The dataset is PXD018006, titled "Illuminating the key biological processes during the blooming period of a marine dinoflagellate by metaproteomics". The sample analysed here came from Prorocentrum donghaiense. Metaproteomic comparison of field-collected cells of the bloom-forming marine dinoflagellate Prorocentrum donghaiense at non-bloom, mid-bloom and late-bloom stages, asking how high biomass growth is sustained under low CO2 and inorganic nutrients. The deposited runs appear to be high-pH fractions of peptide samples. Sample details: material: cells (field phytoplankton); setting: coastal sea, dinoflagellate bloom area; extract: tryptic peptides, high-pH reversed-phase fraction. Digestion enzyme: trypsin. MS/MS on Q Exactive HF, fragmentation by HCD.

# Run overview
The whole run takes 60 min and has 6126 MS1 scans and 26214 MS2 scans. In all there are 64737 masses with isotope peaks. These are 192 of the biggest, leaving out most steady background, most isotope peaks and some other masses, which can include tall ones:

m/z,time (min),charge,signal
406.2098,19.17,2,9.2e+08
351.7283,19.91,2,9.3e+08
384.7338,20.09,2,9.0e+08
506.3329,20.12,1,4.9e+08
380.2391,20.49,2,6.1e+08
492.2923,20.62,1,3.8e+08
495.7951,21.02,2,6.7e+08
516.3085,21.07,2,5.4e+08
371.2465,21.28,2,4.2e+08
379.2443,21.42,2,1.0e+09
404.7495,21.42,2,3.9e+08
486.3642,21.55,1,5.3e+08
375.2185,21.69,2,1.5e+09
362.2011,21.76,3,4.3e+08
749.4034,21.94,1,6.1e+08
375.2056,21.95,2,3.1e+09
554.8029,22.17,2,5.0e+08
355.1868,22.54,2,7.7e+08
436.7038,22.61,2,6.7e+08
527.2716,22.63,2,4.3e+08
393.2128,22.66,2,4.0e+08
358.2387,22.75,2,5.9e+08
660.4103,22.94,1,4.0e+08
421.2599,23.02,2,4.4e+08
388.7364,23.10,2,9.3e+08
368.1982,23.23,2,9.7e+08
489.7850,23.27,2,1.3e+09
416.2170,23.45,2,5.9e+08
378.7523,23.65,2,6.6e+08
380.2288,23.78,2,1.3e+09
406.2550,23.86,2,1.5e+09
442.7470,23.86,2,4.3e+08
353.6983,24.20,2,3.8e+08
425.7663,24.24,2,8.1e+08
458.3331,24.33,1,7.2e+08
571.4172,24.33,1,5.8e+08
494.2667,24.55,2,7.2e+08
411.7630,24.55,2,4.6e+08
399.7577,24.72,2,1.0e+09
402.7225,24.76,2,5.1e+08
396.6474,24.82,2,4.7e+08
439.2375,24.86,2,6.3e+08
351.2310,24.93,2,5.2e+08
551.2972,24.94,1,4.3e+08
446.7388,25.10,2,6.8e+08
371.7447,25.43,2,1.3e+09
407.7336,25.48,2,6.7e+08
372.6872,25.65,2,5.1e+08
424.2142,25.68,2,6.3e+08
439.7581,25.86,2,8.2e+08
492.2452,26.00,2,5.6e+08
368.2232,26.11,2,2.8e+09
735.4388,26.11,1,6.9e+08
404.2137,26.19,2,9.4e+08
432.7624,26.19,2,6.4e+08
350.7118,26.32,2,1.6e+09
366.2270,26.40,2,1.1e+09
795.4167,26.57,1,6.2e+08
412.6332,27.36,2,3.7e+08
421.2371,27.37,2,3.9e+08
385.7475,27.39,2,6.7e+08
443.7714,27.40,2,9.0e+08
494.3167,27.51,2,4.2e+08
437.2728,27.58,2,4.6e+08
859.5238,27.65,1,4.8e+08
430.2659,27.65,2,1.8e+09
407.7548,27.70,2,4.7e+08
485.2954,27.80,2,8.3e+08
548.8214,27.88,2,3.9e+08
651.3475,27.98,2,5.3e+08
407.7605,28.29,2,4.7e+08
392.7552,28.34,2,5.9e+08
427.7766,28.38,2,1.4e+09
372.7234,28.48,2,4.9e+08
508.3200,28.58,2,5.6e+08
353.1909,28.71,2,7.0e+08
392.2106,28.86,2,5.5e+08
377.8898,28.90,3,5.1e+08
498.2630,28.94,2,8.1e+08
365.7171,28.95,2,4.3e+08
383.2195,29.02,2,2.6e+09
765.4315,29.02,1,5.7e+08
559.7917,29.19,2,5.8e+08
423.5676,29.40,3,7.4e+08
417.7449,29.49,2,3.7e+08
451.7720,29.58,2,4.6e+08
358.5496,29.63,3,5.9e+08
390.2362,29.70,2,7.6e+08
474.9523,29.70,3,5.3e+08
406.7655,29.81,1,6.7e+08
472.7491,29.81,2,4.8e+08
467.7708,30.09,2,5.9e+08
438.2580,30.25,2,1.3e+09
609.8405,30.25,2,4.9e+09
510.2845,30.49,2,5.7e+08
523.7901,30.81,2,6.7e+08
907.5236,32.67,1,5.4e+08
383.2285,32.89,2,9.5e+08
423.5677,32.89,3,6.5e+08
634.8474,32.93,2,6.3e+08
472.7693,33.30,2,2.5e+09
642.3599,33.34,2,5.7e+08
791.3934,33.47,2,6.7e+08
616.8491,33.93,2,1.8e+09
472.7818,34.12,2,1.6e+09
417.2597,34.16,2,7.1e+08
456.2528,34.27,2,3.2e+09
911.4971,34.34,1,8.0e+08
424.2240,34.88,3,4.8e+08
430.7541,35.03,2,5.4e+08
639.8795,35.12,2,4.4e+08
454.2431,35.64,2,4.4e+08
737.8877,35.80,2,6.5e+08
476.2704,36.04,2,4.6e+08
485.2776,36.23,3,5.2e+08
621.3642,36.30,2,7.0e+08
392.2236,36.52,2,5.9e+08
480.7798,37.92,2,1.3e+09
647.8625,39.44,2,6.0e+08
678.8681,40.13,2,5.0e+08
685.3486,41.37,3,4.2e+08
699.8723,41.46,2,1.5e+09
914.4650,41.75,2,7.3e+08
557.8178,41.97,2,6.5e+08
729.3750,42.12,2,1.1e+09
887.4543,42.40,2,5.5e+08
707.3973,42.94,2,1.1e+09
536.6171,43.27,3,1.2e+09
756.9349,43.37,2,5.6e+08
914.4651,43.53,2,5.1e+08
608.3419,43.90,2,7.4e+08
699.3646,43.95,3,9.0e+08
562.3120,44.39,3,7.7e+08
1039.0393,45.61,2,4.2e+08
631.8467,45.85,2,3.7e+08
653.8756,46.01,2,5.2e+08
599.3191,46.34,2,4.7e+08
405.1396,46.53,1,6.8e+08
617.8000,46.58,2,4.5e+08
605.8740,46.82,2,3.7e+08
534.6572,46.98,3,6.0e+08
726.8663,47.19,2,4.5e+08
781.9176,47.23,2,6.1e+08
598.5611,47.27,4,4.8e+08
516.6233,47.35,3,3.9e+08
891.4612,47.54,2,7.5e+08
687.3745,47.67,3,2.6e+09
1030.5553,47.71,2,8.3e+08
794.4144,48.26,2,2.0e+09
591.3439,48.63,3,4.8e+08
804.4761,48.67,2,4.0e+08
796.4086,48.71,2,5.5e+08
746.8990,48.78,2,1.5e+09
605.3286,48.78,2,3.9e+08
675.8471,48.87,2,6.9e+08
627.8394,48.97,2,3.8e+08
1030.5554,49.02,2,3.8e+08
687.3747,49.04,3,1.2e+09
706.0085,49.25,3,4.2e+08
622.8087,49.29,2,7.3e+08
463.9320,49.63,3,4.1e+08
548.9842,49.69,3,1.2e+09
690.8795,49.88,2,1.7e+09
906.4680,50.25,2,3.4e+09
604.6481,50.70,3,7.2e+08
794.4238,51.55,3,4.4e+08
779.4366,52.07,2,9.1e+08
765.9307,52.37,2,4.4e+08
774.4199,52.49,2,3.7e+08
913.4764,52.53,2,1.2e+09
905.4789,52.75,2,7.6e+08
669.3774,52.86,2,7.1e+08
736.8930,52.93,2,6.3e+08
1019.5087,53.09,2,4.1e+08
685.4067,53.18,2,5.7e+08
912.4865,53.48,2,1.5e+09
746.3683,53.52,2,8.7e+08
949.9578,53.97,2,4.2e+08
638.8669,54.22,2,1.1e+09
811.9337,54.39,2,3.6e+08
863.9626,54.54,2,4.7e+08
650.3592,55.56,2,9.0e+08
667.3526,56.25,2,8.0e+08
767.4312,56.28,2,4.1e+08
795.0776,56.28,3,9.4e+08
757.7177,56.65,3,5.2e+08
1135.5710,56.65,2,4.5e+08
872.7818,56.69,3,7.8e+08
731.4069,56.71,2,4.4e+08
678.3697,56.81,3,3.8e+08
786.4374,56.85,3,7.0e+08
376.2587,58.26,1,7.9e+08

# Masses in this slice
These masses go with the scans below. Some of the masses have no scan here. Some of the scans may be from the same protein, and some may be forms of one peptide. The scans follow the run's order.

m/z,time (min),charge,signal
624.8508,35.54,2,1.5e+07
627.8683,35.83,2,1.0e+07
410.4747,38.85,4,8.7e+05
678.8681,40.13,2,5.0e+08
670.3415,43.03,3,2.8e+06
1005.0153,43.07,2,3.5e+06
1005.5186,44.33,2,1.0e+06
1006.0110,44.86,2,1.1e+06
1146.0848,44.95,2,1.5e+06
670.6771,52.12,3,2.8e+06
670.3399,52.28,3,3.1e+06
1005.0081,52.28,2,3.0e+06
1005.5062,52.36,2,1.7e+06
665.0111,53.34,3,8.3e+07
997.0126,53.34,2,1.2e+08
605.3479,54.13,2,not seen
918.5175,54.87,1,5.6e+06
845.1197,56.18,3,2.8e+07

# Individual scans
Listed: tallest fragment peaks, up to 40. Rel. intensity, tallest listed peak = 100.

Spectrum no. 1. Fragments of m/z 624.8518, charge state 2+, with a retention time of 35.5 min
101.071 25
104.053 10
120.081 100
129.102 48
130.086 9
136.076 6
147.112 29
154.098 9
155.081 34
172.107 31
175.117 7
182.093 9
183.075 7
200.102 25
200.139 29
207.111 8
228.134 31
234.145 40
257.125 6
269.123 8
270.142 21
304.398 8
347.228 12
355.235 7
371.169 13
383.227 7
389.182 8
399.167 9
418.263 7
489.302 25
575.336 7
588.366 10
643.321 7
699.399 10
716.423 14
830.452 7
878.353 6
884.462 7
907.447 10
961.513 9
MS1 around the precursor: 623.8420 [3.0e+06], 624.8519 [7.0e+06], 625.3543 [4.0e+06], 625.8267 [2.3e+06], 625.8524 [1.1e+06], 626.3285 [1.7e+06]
Assignments: y1 +K 147.112 | y2 +S 234.145 | y3 +L 347.228 | y4 +A 418.263 | y5 +A 489.302 | y6 +V 588.366 | y7 +Q 716.423 | b2 +QA 200.102 | y1-H2O 129.102 | y1-NH3 130.086 | y7-NH3 699.399 | b2-H2O 182.093 | b2-NH3 183.075 | b3-H2O 269.123 | b6-H2O 643.321 | b9-H2O 884.462 | a1 101.071 | a2 172.107 | int. VQ-CO 200.139 | int. VQ 228.134 | int. VAAL 355.235 | imm. F 120.081
Candidates:
* QASFVQVAALSK (prob. 99%)
From: Uncharacterized protein (PCOR1329_LOCUS84838, A0ABN9YD72, Prorocentrum cordatum)

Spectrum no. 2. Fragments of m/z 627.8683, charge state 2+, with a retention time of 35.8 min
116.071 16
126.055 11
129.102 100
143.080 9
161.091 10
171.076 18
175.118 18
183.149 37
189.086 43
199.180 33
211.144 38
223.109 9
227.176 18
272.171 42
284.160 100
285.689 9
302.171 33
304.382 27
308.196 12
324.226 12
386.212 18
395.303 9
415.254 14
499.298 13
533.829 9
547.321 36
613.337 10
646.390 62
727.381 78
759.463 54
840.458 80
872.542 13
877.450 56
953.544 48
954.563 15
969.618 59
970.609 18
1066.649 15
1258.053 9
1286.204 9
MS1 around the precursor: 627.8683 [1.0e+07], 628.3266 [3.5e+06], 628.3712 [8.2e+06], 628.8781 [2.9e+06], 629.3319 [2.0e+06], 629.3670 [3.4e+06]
Assignments: y1 +R 175.118 | y2 +P 272.171 | y3 +N 386.212 | y4 +I 499.298 | y5 +N 613.337 | y6 +N 727.381 | y7 +L 840.458 | y8 +L 953.544 | y9 +L 1066.649 | y9^2 533.829 | b2 +ST 189.086 | b3 +L 302.171 | b4 +L 415.254 | b2-H2O 171.076 | b3-H2O 284.160 | a2 161.091 | int. LL-CO 199.180 | int. LL 227.176
Candidates:
* STLLLNNINPR (prob. 90%)
From: Uncharacterized protein (PCOR1329_LOCUS44802, A0ABN9U345, Prorocentrum cordatum)

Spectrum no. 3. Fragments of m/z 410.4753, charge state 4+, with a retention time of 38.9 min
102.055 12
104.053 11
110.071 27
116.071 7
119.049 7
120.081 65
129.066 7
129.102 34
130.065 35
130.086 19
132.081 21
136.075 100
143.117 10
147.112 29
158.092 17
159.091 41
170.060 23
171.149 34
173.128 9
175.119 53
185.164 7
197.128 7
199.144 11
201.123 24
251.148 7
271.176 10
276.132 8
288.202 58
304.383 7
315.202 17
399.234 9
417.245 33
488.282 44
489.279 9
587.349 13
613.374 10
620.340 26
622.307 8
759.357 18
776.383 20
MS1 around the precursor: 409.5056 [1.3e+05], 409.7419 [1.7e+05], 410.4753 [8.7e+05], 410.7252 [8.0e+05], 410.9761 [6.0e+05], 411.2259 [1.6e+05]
Assignments: y1 +R 175.119 | y2 +L 288.202 | y3 +E 417.245 | y4 +A 488.282 | y5 +V 587.349 | b6 776.383 | y1-NH3 158.092 | y2-NH3 271.176 | y3-H2O 399.234 | int. HL 251.148 | imm. E 102.055 | imm. H 110.071 | imm. Y 136.075 | imm. W 159.091
Candidates:
* WTTHLHIYVAELR (prob. 99%)
From: Large ribosomal subunit protein uL22c (PCOR1329_LOCUS39004, A0ABN9THP0, Prorocentrum cordatum)

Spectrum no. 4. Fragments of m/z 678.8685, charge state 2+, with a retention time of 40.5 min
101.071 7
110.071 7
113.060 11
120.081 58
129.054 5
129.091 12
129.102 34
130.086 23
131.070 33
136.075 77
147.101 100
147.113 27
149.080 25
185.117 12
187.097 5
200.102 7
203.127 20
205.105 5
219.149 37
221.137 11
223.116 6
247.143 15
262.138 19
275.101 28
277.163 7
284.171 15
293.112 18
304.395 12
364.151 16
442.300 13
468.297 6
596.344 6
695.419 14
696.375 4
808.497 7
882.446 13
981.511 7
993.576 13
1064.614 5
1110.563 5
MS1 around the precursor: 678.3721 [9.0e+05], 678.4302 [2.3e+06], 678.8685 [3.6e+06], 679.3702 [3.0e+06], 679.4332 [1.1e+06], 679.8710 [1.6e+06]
Assignments: none made
Candidates: unassigned

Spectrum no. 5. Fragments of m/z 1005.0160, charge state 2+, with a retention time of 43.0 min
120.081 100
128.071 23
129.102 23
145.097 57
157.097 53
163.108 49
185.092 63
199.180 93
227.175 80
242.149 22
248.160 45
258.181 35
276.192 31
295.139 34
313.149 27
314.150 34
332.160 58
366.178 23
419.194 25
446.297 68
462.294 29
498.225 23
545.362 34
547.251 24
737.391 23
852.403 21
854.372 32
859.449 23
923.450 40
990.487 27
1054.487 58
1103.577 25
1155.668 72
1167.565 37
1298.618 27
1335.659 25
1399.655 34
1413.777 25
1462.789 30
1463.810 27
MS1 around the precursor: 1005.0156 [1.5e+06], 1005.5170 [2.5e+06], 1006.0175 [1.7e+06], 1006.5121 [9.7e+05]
Assignments: y2 +TK 248.160 | y4 +TI 462.294 | y7 +M(ox)GA 737.391 | y8 +D 852.403 | y9 +A 923.450 | y10 +M 1054.487 | y11 +L 1167.565 | y12 +M 1298.618 | y13 +T 1399.655 | b2 +IL 227.175 | y1-H2O 129.102 | y9-CH4SO 859.449 | y10-CH4SO 990.487 | y11-CH4SO 1103.577 | y13-CH4SO 1335.659 | a2 199.180 | int. LAG 242.149 | int. AGPS 313.149
Candidates:
* ILAGPSATMLMADM(ox)GATITK (prob. 90%)
From: Uncharacterized protein (PCOR1329_LOCUS71043, A0ABN9X0A9, Prorocentrum cordatum)

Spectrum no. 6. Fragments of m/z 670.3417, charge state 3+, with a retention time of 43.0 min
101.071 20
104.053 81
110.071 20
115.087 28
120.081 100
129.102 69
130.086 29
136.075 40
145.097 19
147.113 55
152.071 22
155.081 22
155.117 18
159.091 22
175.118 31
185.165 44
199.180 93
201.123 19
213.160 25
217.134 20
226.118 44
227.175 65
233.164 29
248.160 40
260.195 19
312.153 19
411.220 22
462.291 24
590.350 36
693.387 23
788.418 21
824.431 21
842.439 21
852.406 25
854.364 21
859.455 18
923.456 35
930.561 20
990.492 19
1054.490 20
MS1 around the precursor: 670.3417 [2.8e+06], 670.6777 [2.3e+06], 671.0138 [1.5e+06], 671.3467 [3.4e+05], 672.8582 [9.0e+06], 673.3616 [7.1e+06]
The same neutral mass as scan 5, in a different charge state and at about the same time. Shared peaks include scan 5's b2, y2, y4, y8, y9 and y10.
Assignments: y1 +K 147.113 | y2 +T 248.160 | y4 +TI 462.291 | y6 +GA 590.350 | y8 +DM(ox) 852.406 | y9 +A 923.456 | y10 +M 1054.490 | b2 +IL 227.175 | b9 842.439 | y1-H2O 129.102 | y1-NH3 130.086 | y8-CH4SO 788.418 | y9-CH4SO 859.455 | y10-CH4SO 990.492 | b8-H2O 693.387 | b9-H2O 824.431 | a2 199.180 | int. GP 155.081 | int. AGP 226.118 | imm. M 104.053
Candidates:
* ILAGPSATMLMADM(ox)GATITK (prob. 90%)
From: Uncharacterized protein (PCOR1329_LOCUS71043, A0ABN9X0A9, Prorocentrum cordatum)

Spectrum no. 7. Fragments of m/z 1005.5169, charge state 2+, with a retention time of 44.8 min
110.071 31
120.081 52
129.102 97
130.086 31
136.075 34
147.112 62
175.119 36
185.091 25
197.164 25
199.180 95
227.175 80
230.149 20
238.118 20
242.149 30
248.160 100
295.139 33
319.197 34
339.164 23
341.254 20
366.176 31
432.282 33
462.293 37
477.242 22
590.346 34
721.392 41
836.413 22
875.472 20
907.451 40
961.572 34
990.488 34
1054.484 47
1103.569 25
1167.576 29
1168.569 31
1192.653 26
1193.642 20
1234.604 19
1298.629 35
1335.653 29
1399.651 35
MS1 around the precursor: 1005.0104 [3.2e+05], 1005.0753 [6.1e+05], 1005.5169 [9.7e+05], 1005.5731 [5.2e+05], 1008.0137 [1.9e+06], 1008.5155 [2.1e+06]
Assignments: y1 +K 147.112 | y2 +T 248.160 | y4 +TI 462.293 | y6 +GA 590.346 | y7 +M 721.392 | y8 +D 836.413 | y9 +A 907.451 | y10 +M(ox) 1054.484 | y11 +L 1167.576 | y12 +M 1298.629 | y13 +T 1399.651 | b2 +IL 227.175 | y1-H2O 129.102 | y1-NH3 130.086 | y2-H2O 230.149 | y10-CH4SO 990.488 | y11-CH4SO 1103.569 | y12-CH4SO 1234.604 | y13-CH4SO 1335.653 | a2 199.180 | int. PS 185.091 | int. LAG 242.149
Candidates:
* ILAGPSATMLM(ox)ADMGATITK isolated at M+1 (prob. 99%)
From: Uncharacterized protein (PCOR1329_LOCUS71043, A0ABN9X0A9, Prorocentrum cordatum)

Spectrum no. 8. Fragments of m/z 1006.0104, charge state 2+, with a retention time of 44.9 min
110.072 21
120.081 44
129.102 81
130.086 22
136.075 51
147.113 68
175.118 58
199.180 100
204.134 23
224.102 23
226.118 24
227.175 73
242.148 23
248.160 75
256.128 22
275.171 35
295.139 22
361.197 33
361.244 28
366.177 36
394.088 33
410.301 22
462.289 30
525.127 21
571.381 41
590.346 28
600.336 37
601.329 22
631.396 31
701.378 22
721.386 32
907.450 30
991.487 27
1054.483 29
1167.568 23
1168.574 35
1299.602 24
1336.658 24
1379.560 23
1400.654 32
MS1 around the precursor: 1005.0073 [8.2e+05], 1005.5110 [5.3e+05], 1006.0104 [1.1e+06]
Assignments: y1 +K 147.113 | y2 +T 248.160 | y3 +I 361.244 | y4 +T 462.289 | y6 +GA 590.346 | y7 +M 721.386 | y9 +AD 907.450 | y10 +M(ox) 1054.483 | y11 +L 1167.568 | b2 +IL 227.175 | y1-H2O 129.102 | y1-NH3 130.086 | a2 199.180 | int. AGP 226.118 | int. LAG 242.148 | int. PSA 256.128 | y11+i 1168.574
Candidates:
* ILAGPSATMLM(ox)ADMGATITK isolated at M+2 (prob. 99%)
From: Uncharacterized protein (PCOR1329_LOCUS71043, A0ABN9X0A9, Prorocentrum cordatum)

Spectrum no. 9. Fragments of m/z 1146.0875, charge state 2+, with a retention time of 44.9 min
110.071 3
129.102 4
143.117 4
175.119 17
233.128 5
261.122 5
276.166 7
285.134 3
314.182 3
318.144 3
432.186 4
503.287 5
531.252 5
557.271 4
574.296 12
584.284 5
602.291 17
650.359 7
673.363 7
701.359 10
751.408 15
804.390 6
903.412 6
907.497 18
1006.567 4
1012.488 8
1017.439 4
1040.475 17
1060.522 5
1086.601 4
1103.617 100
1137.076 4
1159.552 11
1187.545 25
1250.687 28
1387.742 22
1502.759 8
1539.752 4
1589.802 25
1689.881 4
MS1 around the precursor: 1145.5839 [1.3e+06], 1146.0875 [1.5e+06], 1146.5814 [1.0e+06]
Assignments: y1 +R 175.119 | y2 +T 276.166 | y4 +NI 503.287 | y5 +F 650.359 | b7 602.291 | b8 +V 701.359 | b10 +SD 903.412 | b11 +H 1040.475 | b12 +F 1187.545 | b16 1539.752 | b7-H2O 584.284 | a2 143.117 | a7 574.296 | a8 673.363 | a12 1159.552 | int. GPY 318.144 | imm. H 110.071
Candidates:
* VAGGGPYVSDHFPVGVVFNITR isolated at M+3 (prob. 90%)
From: Endonuclease/exonuclease/phosphatase domain-containing protein (PCOR1329_LOCUS27251, A0ABN9S7Q5, Prorocentrum cordatum)

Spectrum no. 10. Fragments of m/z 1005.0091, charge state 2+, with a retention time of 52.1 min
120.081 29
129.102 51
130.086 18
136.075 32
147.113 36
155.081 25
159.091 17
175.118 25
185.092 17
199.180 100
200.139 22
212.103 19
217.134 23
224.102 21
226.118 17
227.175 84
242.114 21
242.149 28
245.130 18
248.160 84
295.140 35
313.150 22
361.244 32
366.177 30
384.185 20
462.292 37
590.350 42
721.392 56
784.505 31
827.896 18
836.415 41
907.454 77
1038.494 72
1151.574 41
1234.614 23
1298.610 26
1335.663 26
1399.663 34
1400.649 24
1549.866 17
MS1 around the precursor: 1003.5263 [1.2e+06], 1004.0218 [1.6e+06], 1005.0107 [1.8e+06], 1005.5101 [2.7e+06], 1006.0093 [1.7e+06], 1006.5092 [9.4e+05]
Same neutral mass as scan 6, in a different charge state, but 9 min later. A modification may sit on another residue here, which would move the fragments between the two sites. Shared peaks include that scan's b2, y1, y2, y4 and y6.
Assignments: y1 +K 147.113 | y2 +T 248.160 | y3 +I 361.244 | y4 +T 462.292 | y6 +GA 590.350 | y7 +M 721.392 | y8 +D 836.415 | y9 +A 907.454 | y10 +M 1038.494 | y11 +L 1151.574 | y12 +M(ox) 1298.610 | y13 +T 1399.663 | y16^2 +PSA 827.896 | b2 +IL 227.175 | y1-H2O 129.102 | y1-NH3 130.086 | y12-CH4SO 1234.614 | y13-CH4SO 1335.663 | a2 199.180 | int. GP 155.081 | int. PS 185.092 | int. GPS-H2O 224.102 | int. AGP 226.118 | int. GPS 242.114 | int. LAG 242.149 | int. LM 245.130 | int. AGPS 313.150
Candidates:
* ILAGPSATM(ox)LMADMGATITK (prob. 99%)
From: Uncharacterized protein (PCOR1329_LOCUS71043, A0ABN9X0A9, Prorocentrum cordatum)

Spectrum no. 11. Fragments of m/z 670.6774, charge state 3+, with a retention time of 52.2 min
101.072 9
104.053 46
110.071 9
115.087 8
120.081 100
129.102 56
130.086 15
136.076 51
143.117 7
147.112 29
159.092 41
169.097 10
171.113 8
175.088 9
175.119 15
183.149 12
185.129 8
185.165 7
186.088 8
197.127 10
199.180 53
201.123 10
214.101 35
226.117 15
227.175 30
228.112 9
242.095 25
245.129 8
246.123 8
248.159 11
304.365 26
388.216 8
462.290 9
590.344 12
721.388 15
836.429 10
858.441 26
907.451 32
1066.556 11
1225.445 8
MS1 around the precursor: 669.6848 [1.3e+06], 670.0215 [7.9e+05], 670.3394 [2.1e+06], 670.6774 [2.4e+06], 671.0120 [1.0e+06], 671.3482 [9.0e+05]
Assignments: y1 +K 147.112 | y2 +T 248.159 | y4 +TI 462.290 | y6 +GA 590.344 | y7 +M 721.388 | y9 +AD 907.451 | b2 +IL 227.175 | b9 858.441 | y1-H2O 129.102 | y1-NH3 130.086 | a2 199.180 | int. AGP 226.117 | imm. M 104.053
Candidates:
* ILAGPSATM(ox)LMADMGATITK isolated at M+1 (prob. 70%)
* ILAGPSATMLM(ox)ADMGATITK isolated at M+1 (prob. 15%)
The peaks do not settle the modification site.
From: Uncharacterized protein (PCOR1329_LOCUS71043, A0ABN9X0A9, Prorocentrum cordatum)

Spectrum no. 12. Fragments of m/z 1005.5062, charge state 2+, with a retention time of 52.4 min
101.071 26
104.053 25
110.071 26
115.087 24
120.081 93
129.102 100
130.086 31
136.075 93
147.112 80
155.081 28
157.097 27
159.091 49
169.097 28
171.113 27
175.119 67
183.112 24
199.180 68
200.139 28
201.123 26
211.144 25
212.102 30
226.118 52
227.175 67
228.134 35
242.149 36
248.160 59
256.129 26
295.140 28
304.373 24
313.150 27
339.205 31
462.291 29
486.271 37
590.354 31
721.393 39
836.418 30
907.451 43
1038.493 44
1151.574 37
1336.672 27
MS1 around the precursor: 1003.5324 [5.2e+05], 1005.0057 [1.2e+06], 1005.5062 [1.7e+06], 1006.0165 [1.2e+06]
Assignments: y1 +K 147.112 | y2 +T 248.160 | y4 +TI 462.291 | y6 +GA 590.354 | y7 +M 721.393 | y8 +D 836.418 | y9 +A 907.451 | y10 +M 1038.493 | y11 +L 1151.574 | b2 +IL 227.175 | y1-H2O 129.102 | y1-NH3 130.086 | a2 199.180 | int. AGP 226.118 | int. LAG 242.149 | int. PSA 256.129 | int. AGPS 313.150 | int. LAGP 339.205 | imm. M 104.053
Candidates:
* ILAGPSATM(ox)LMADMGATITK isolated at M+1 (prob. 95%)
From: Uncharacterized protein (PCOR1329_LOCUS71043, A0ABN9X0A9, Prorocentrum cordatum)

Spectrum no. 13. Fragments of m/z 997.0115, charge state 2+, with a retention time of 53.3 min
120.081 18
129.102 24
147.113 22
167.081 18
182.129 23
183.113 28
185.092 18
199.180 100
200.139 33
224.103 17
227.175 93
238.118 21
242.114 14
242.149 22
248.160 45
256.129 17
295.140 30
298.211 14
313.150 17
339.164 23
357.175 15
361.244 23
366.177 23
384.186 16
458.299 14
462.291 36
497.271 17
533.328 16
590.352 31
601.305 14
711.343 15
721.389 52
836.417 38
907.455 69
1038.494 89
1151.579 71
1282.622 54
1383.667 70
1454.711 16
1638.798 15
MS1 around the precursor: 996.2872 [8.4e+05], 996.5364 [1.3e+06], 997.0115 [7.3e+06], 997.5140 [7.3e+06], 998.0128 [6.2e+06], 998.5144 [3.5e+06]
Against scan 6, this peptide measures about 15.99 Da lighter. The peaks in common include scan 6's b2, y1, y2, y4 and y6. Moved by the same mass: scan 6's y8 to 836.417, y9 to 907.455, y10 to 1038.494.
Assignments: y1 +K 147.113 | y2 +T 248.160 | y3 +I 361.244 | y4 +T 462.291 | y5 +A 533.328 | y6 +G 590.352 | y7 +M 721.389 | y8 +D 836.417 | y9 +A 907.455 | y10 +M 1038.494 | y11 +L 1151.579 | y12 +M 1282.622 | y13 +T 1383.667 | y14 +A 1454.711 | y16 +PS 1638.798 | b2 +IL 227.175 | b3 +A 298.211 | y1-H2O 129.102 | a2 199.180 | int. PS-H2O 167.081 | int. PS 185.092 | int. GPS-H2O 224.103 | int. PSA-H2O 238.118 | int. GPS 242.114 | int. LAG 242.149 | int. PSA 256.129 | int. AGPS 313.150 | int. PSAT 357.175 | int. PSATML 601.305
Candidates:
* ILAGPSATMLMADMGATITK (prob. 99%)
From: Uncharacterized protein (PCOR1329_LOCUS71043, A0ABN9X0A9, Prorocentrum cordatum)

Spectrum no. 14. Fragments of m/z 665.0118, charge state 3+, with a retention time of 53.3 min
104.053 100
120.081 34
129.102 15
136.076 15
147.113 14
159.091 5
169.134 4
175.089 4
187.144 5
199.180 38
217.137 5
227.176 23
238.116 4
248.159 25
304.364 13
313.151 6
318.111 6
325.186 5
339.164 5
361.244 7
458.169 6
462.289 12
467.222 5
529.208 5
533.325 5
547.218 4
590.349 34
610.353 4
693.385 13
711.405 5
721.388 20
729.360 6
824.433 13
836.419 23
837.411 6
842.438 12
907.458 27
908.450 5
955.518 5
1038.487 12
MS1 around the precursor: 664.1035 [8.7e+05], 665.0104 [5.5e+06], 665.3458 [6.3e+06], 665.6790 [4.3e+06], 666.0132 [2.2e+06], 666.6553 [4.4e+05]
Same neutral mass as scan 13, in a different charge state and at about the same time. Shared peaks include that scan's y3, y4, y5, y6, y7, y8, y9 and y10.
Assignments: y1 +K 147.113 | y2 +T 248.159 | y3 +I 361.244 | y4 +T 462.289 | y5 +A 533.325 | y6 +G 590.349 | y7 +M 721.388 | y8 +D 836.419 | y9 +A 907.458 | y10 +M 1038.487 | b2 +IL 227.176 | b7 610.353 | b8 +T 711.405 | b9 +M 842.438 | b10 +L 955.518 | y1-H2O 129.102 | b8-H2O 693.385 | b9-H2O 824.433 | a2 199.180 | int. AGPS 313.151 | int. MAD 318.111 | imm. M 104.053
Candidates:
* ILAGPSATMLMADMGATITK (prob. 99%)
From: Uncharacterized protein (PCOR1329_LOCUS71043, A0ABN9X0A9, Prorocentrum cordatum)

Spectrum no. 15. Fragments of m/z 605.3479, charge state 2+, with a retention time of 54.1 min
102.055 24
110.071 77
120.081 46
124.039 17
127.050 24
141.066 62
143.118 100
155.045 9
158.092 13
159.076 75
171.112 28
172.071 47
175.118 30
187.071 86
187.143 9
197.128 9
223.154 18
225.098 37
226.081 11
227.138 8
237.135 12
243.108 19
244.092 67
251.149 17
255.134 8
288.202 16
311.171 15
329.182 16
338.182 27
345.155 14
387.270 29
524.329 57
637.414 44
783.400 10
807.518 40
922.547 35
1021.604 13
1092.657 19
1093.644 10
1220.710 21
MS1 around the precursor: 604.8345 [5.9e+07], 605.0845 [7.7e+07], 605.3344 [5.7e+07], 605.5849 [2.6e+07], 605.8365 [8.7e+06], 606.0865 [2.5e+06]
Assignments: none made
Candidates: no confident match

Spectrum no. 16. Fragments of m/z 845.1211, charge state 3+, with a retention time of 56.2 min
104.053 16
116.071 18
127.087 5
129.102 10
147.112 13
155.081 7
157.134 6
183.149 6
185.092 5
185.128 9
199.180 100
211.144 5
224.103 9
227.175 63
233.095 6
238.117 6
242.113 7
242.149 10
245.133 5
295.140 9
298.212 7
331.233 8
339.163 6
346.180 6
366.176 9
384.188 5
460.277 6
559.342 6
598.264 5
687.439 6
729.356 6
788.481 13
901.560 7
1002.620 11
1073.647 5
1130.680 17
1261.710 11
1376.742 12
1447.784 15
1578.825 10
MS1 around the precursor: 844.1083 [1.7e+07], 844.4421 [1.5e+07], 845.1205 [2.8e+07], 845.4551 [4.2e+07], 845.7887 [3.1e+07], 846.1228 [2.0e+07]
Against scan 14, this peptide measures about 540.33 Da heavier. Shared peaks include scan 14's b2 and y1. Moved by the same mass: that scan's y2 to 788.481 (y7 here), y3 to 901.560 (y8 here), y4 to 1002.620 (y9 here), y5 to 1073.647 (y10 here), y6 to 1130.680 (y11 here).
Assignments: y1 +K 147.112 | y3 +AL 331.233 | y4 +E 460.277 | y5 +V 559.342 | y6 +K 687.439 | y7 +T 788.481 | y8 +I 901.560 | y9 +T 1002.620 | y10 +A 1073.647 | y11 +G 1130.680 | y12 +M 1261.710 | y13 +D 1376.742 | y14 +A 1447.784 | y15 +M 1578.825 | b2 +IL 227.175 | b3 +A 298.212 | y1-H2O 129.102 | a2 199.180 | int. GP-CO 127.087 | int. GP 155.081 | int. LA-CO 157.134 | int. PS 185.092 | int. LA 185.128 | int. GPS-H2O 224.103 | int. TM 233.095 | int. GPS 242.113 | int. LAG 242.149 | int. ML 245.133 | int. TML 346.180 | imm. M 104.053
Candidates:
* ILAGPSATMLMADMGATITKVEALK (prob. 99%)
From: Uncharacterized protein (PCOR1329_LOCUS71043, A0ABN9X0A9, Prorocentrum cordatum)

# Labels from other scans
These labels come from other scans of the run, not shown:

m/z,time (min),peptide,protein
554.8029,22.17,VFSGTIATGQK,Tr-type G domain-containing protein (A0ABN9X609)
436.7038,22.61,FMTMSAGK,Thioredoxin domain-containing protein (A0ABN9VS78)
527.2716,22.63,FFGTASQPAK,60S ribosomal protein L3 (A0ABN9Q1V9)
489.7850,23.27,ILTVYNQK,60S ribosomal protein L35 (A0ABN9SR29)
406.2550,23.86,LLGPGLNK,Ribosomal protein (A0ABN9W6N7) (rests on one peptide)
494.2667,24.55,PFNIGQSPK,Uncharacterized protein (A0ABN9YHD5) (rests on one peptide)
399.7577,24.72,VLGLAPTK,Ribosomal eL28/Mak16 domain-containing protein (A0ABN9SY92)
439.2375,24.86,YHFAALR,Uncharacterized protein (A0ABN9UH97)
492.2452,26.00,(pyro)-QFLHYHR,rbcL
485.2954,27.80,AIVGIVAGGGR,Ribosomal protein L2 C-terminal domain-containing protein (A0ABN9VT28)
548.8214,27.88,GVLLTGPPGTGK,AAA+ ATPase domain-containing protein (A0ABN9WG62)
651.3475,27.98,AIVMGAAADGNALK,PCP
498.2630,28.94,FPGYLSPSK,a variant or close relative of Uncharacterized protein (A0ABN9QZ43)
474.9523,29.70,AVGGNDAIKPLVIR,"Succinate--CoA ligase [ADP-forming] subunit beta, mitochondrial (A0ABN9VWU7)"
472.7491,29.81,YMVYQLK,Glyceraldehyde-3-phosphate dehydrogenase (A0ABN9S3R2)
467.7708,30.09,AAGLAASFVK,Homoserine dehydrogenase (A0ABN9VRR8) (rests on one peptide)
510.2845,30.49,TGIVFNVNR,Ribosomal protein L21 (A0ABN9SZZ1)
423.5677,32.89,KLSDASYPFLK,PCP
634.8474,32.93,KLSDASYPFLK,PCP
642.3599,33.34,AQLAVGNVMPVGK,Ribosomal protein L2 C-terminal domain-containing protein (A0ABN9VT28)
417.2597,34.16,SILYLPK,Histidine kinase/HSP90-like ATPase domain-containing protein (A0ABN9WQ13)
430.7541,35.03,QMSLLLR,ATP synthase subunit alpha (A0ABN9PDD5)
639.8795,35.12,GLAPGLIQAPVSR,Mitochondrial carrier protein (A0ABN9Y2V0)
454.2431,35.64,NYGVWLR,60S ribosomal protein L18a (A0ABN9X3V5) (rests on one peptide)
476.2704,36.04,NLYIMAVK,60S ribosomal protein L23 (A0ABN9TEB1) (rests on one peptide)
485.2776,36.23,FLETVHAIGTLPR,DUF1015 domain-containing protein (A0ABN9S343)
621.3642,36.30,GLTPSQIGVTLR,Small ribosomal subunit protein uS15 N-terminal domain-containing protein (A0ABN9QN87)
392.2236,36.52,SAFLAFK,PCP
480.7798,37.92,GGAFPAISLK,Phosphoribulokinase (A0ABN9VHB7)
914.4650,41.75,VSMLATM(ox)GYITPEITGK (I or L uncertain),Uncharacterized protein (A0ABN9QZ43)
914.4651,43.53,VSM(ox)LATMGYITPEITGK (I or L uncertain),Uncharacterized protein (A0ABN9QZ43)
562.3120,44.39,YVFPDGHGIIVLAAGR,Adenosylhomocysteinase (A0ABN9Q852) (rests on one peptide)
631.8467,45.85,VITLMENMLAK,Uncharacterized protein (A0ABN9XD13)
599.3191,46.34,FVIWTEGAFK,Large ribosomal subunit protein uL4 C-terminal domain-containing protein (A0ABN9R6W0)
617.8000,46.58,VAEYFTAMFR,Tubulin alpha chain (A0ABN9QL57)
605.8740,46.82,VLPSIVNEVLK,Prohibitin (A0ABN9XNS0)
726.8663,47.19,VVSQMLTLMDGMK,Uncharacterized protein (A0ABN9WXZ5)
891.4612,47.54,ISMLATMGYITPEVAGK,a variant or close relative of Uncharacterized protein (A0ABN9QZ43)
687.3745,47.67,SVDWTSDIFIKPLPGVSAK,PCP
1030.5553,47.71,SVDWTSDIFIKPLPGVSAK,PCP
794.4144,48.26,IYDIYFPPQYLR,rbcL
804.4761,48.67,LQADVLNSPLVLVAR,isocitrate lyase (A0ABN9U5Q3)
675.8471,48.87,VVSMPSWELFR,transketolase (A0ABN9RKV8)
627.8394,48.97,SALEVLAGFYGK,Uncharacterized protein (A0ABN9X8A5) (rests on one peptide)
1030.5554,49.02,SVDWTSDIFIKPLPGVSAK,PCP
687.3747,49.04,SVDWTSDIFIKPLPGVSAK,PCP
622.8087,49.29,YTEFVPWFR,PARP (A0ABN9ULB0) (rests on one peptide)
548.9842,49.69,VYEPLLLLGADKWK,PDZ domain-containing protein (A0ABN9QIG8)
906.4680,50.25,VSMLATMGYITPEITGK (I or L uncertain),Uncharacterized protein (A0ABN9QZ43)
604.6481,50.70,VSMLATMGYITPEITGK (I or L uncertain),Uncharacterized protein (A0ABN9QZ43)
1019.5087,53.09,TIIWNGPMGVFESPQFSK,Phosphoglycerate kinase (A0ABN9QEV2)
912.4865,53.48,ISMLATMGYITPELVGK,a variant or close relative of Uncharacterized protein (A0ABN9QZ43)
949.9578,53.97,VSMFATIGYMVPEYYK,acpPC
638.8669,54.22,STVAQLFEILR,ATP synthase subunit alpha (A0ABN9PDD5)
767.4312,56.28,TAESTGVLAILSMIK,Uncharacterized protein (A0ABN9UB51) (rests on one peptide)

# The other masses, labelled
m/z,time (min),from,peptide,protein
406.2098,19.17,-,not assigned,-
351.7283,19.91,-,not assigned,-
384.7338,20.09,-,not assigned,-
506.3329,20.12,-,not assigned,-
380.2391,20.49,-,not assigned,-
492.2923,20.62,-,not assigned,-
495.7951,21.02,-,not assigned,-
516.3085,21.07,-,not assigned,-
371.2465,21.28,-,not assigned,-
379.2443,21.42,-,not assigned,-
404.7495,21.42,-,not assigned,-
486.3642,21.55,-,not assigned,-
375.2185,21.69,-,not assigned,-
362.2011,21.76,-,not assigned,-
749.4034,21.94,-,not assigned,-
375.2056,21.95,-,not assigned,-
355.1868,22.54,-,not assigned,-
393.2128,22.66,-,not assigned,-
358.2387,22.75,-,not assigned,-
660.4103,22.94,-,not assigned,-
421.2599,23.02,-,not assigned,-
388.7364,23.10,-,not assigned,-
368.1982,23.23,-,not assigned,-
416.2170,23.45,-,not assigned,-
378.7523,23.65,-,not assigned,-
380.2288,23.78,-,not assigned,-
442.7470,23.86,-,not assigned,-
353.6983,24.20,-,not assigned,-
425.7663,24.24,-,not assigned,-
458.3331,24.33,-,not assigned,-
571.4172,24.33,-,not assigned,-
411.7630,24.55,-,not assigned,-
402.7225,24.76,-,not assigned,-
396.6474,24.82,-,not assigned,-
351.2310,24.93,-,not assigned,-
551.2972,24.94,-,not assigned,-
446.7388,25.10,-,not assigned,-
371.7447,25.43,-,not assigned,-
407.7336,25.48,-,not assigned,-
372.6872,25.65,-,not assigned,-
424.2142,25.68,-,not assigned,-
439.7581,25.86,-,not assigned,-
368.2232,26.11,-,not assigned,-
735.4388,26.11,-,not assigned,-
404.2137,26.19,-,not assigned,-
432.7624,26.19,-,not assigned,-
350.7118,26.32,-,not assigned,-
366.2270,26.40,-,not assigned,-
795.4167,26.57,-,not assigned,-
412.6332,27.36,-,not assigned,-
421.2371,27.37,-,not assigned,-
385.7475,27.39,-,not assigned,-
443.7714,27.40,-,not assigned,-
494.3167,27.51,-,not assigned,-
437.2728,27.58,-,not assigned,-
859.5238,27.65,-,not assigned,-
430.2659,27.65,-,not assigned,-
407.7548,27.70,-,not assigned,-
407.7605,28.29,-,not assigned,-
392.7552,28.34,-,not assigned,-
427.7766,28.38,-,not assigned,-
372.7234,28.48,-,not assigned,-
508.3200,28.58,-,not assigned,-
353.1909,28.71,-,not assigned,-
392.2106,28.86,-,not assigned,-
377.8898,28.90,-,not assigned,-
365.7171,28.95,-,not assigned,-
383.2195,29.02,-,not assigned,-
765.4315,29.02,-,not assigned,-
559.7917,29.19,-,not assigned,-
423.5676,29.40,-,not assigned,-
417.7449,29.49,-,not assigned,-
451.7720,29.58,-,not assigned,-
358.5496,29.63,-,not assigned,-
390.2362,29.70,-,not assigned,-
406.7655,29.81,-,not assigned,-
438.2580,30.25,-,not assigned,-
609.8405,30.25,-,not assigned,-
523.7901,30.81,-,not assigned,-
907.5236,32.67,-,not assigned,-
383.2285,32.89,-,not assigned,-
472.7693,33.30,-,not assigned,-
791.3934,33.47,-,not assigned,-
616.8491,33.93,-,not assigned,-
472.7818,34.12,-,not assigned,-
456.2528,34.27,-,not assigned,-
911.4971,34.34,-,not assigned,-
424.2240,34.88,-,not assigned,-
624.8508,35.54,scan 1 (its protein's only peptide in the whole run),QASFVQVAALSK,Uncharacterized protein (A0ABN9YD72) (rests on one peptide)
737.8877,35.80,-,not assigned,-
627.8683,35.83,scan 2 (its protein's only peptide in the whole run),STLLLNNINPR,Uncharacterized protein (A0ABN9U345) (rests on one peptide)
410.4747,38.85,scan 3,WTTHLHIYVAELR,Large ribosomal subunit protein uL22c (A0ABN9THP0)
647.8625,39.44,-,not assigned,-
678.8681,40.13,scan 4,not assigned,-
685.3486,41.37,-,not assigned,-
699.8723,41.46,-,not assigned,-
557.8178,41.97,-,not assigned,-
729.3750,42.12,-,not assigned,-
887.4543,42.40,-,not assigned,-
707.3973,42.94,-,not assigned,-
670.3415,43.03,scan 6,ILAGPSATMLMADM(ox)GATITK,Uncharacterized protein (A0ABN9X0A9)
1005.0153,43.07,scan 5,ILAGPSATMLMADM(ox)GATITK,Uncharacterized protein (A0ABN9X0A9)
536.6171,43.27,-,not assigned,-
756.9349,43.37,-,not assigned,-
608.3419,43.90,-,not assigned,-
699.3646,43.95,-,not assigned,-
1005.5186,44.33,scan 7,ILAGPSATMLM(ox)ADMGATITK isolated at M+1,Uncharacterized protein (A0ABN9X0A9)
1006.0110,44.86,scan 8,ILAGPSATMLM(ox)ADMGATITK isolated at M+2,Uncharacterized protein (A0ABN9X0A9)
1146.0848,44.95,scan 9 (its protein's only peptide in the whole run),VAGGGPYVSDHFPVGVVFNITR isolated at M+3,Endonuclease/exonuclease/phosphatase domain-containing protein (A0ABN9S7Q5) (rests on one peptide)
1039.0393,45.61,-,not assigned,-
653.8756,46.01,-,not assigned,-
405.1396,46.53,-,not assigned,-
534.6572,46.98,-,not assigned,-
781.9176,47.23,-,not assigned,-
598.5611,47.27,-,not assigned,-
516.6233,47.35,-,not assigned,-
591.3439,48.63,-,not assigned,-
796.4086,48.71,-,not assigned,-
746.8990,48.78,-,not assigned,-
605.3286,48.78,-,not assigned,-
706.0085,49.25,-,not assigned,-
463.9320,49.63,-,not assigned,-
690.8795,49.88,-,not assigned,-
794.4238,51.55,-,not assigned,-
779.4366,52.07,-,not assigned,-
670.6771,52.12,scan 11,ILAGPSATM(ox)LMADMGATITK isolated at M+1 (site uncertain),Uncharacterized protein (A0ABN9X0A9)
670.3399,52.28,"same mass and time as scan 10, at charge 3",ILAGPSATM(ox)LMADMGATITK,Uncharacterized protein (A0ABN9X0A9)
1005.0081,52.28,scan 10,ILAGPSATM(ox)LMADMGATITK,Uncharacterized protein (A0ABN9X0A9)
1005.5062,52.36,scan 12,ILAGPSATM(ox)LMADMGATITK isolated at M+1,Uncharacterized protein (A0ABN9X0A9)
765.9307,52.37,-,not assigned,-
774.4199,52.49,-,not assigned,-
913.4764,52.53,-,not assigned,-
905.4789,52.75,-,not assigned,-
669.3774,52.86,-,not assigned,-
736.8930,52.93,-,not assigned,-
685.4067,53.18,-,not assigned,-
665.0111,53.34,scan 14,ILAGPSATMLMADMGATITK,Uncharacterized protein (A0ABN9X0A9)
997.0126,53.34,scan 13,ILAGPSATMLMADMGATITK,Uncharacterized protein (A0ABN9X0A9)
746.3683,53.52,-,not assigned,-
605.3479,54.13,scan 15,not assigned,-
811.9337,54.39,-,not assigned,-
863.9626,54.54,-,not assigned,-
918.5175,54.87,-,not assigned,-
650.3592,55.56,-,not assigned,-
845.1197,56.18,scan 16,ILAGPSATMLMADMGATITKVEALK,Uncharacterized protein (A0ABN9X0A9)
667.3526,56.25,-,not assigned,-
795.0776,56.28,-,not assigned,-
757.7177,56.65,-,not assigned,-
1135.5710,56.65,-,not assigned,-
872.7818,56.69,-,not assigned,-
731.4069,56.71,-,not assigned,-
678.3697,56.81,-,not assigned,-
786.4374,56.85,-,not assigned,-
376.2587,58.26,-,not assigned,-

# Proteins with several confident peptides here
- Scans 5, 6, 7, 8, 10, 11, 12, 13, 14 and 16: 2 peptides of Uncharacterized protein (PCOR1329_LOCUS71043, A0ABN9X0A9, Prorocentrum cordatum). These scans cover residues 55-79 of its 93 residues.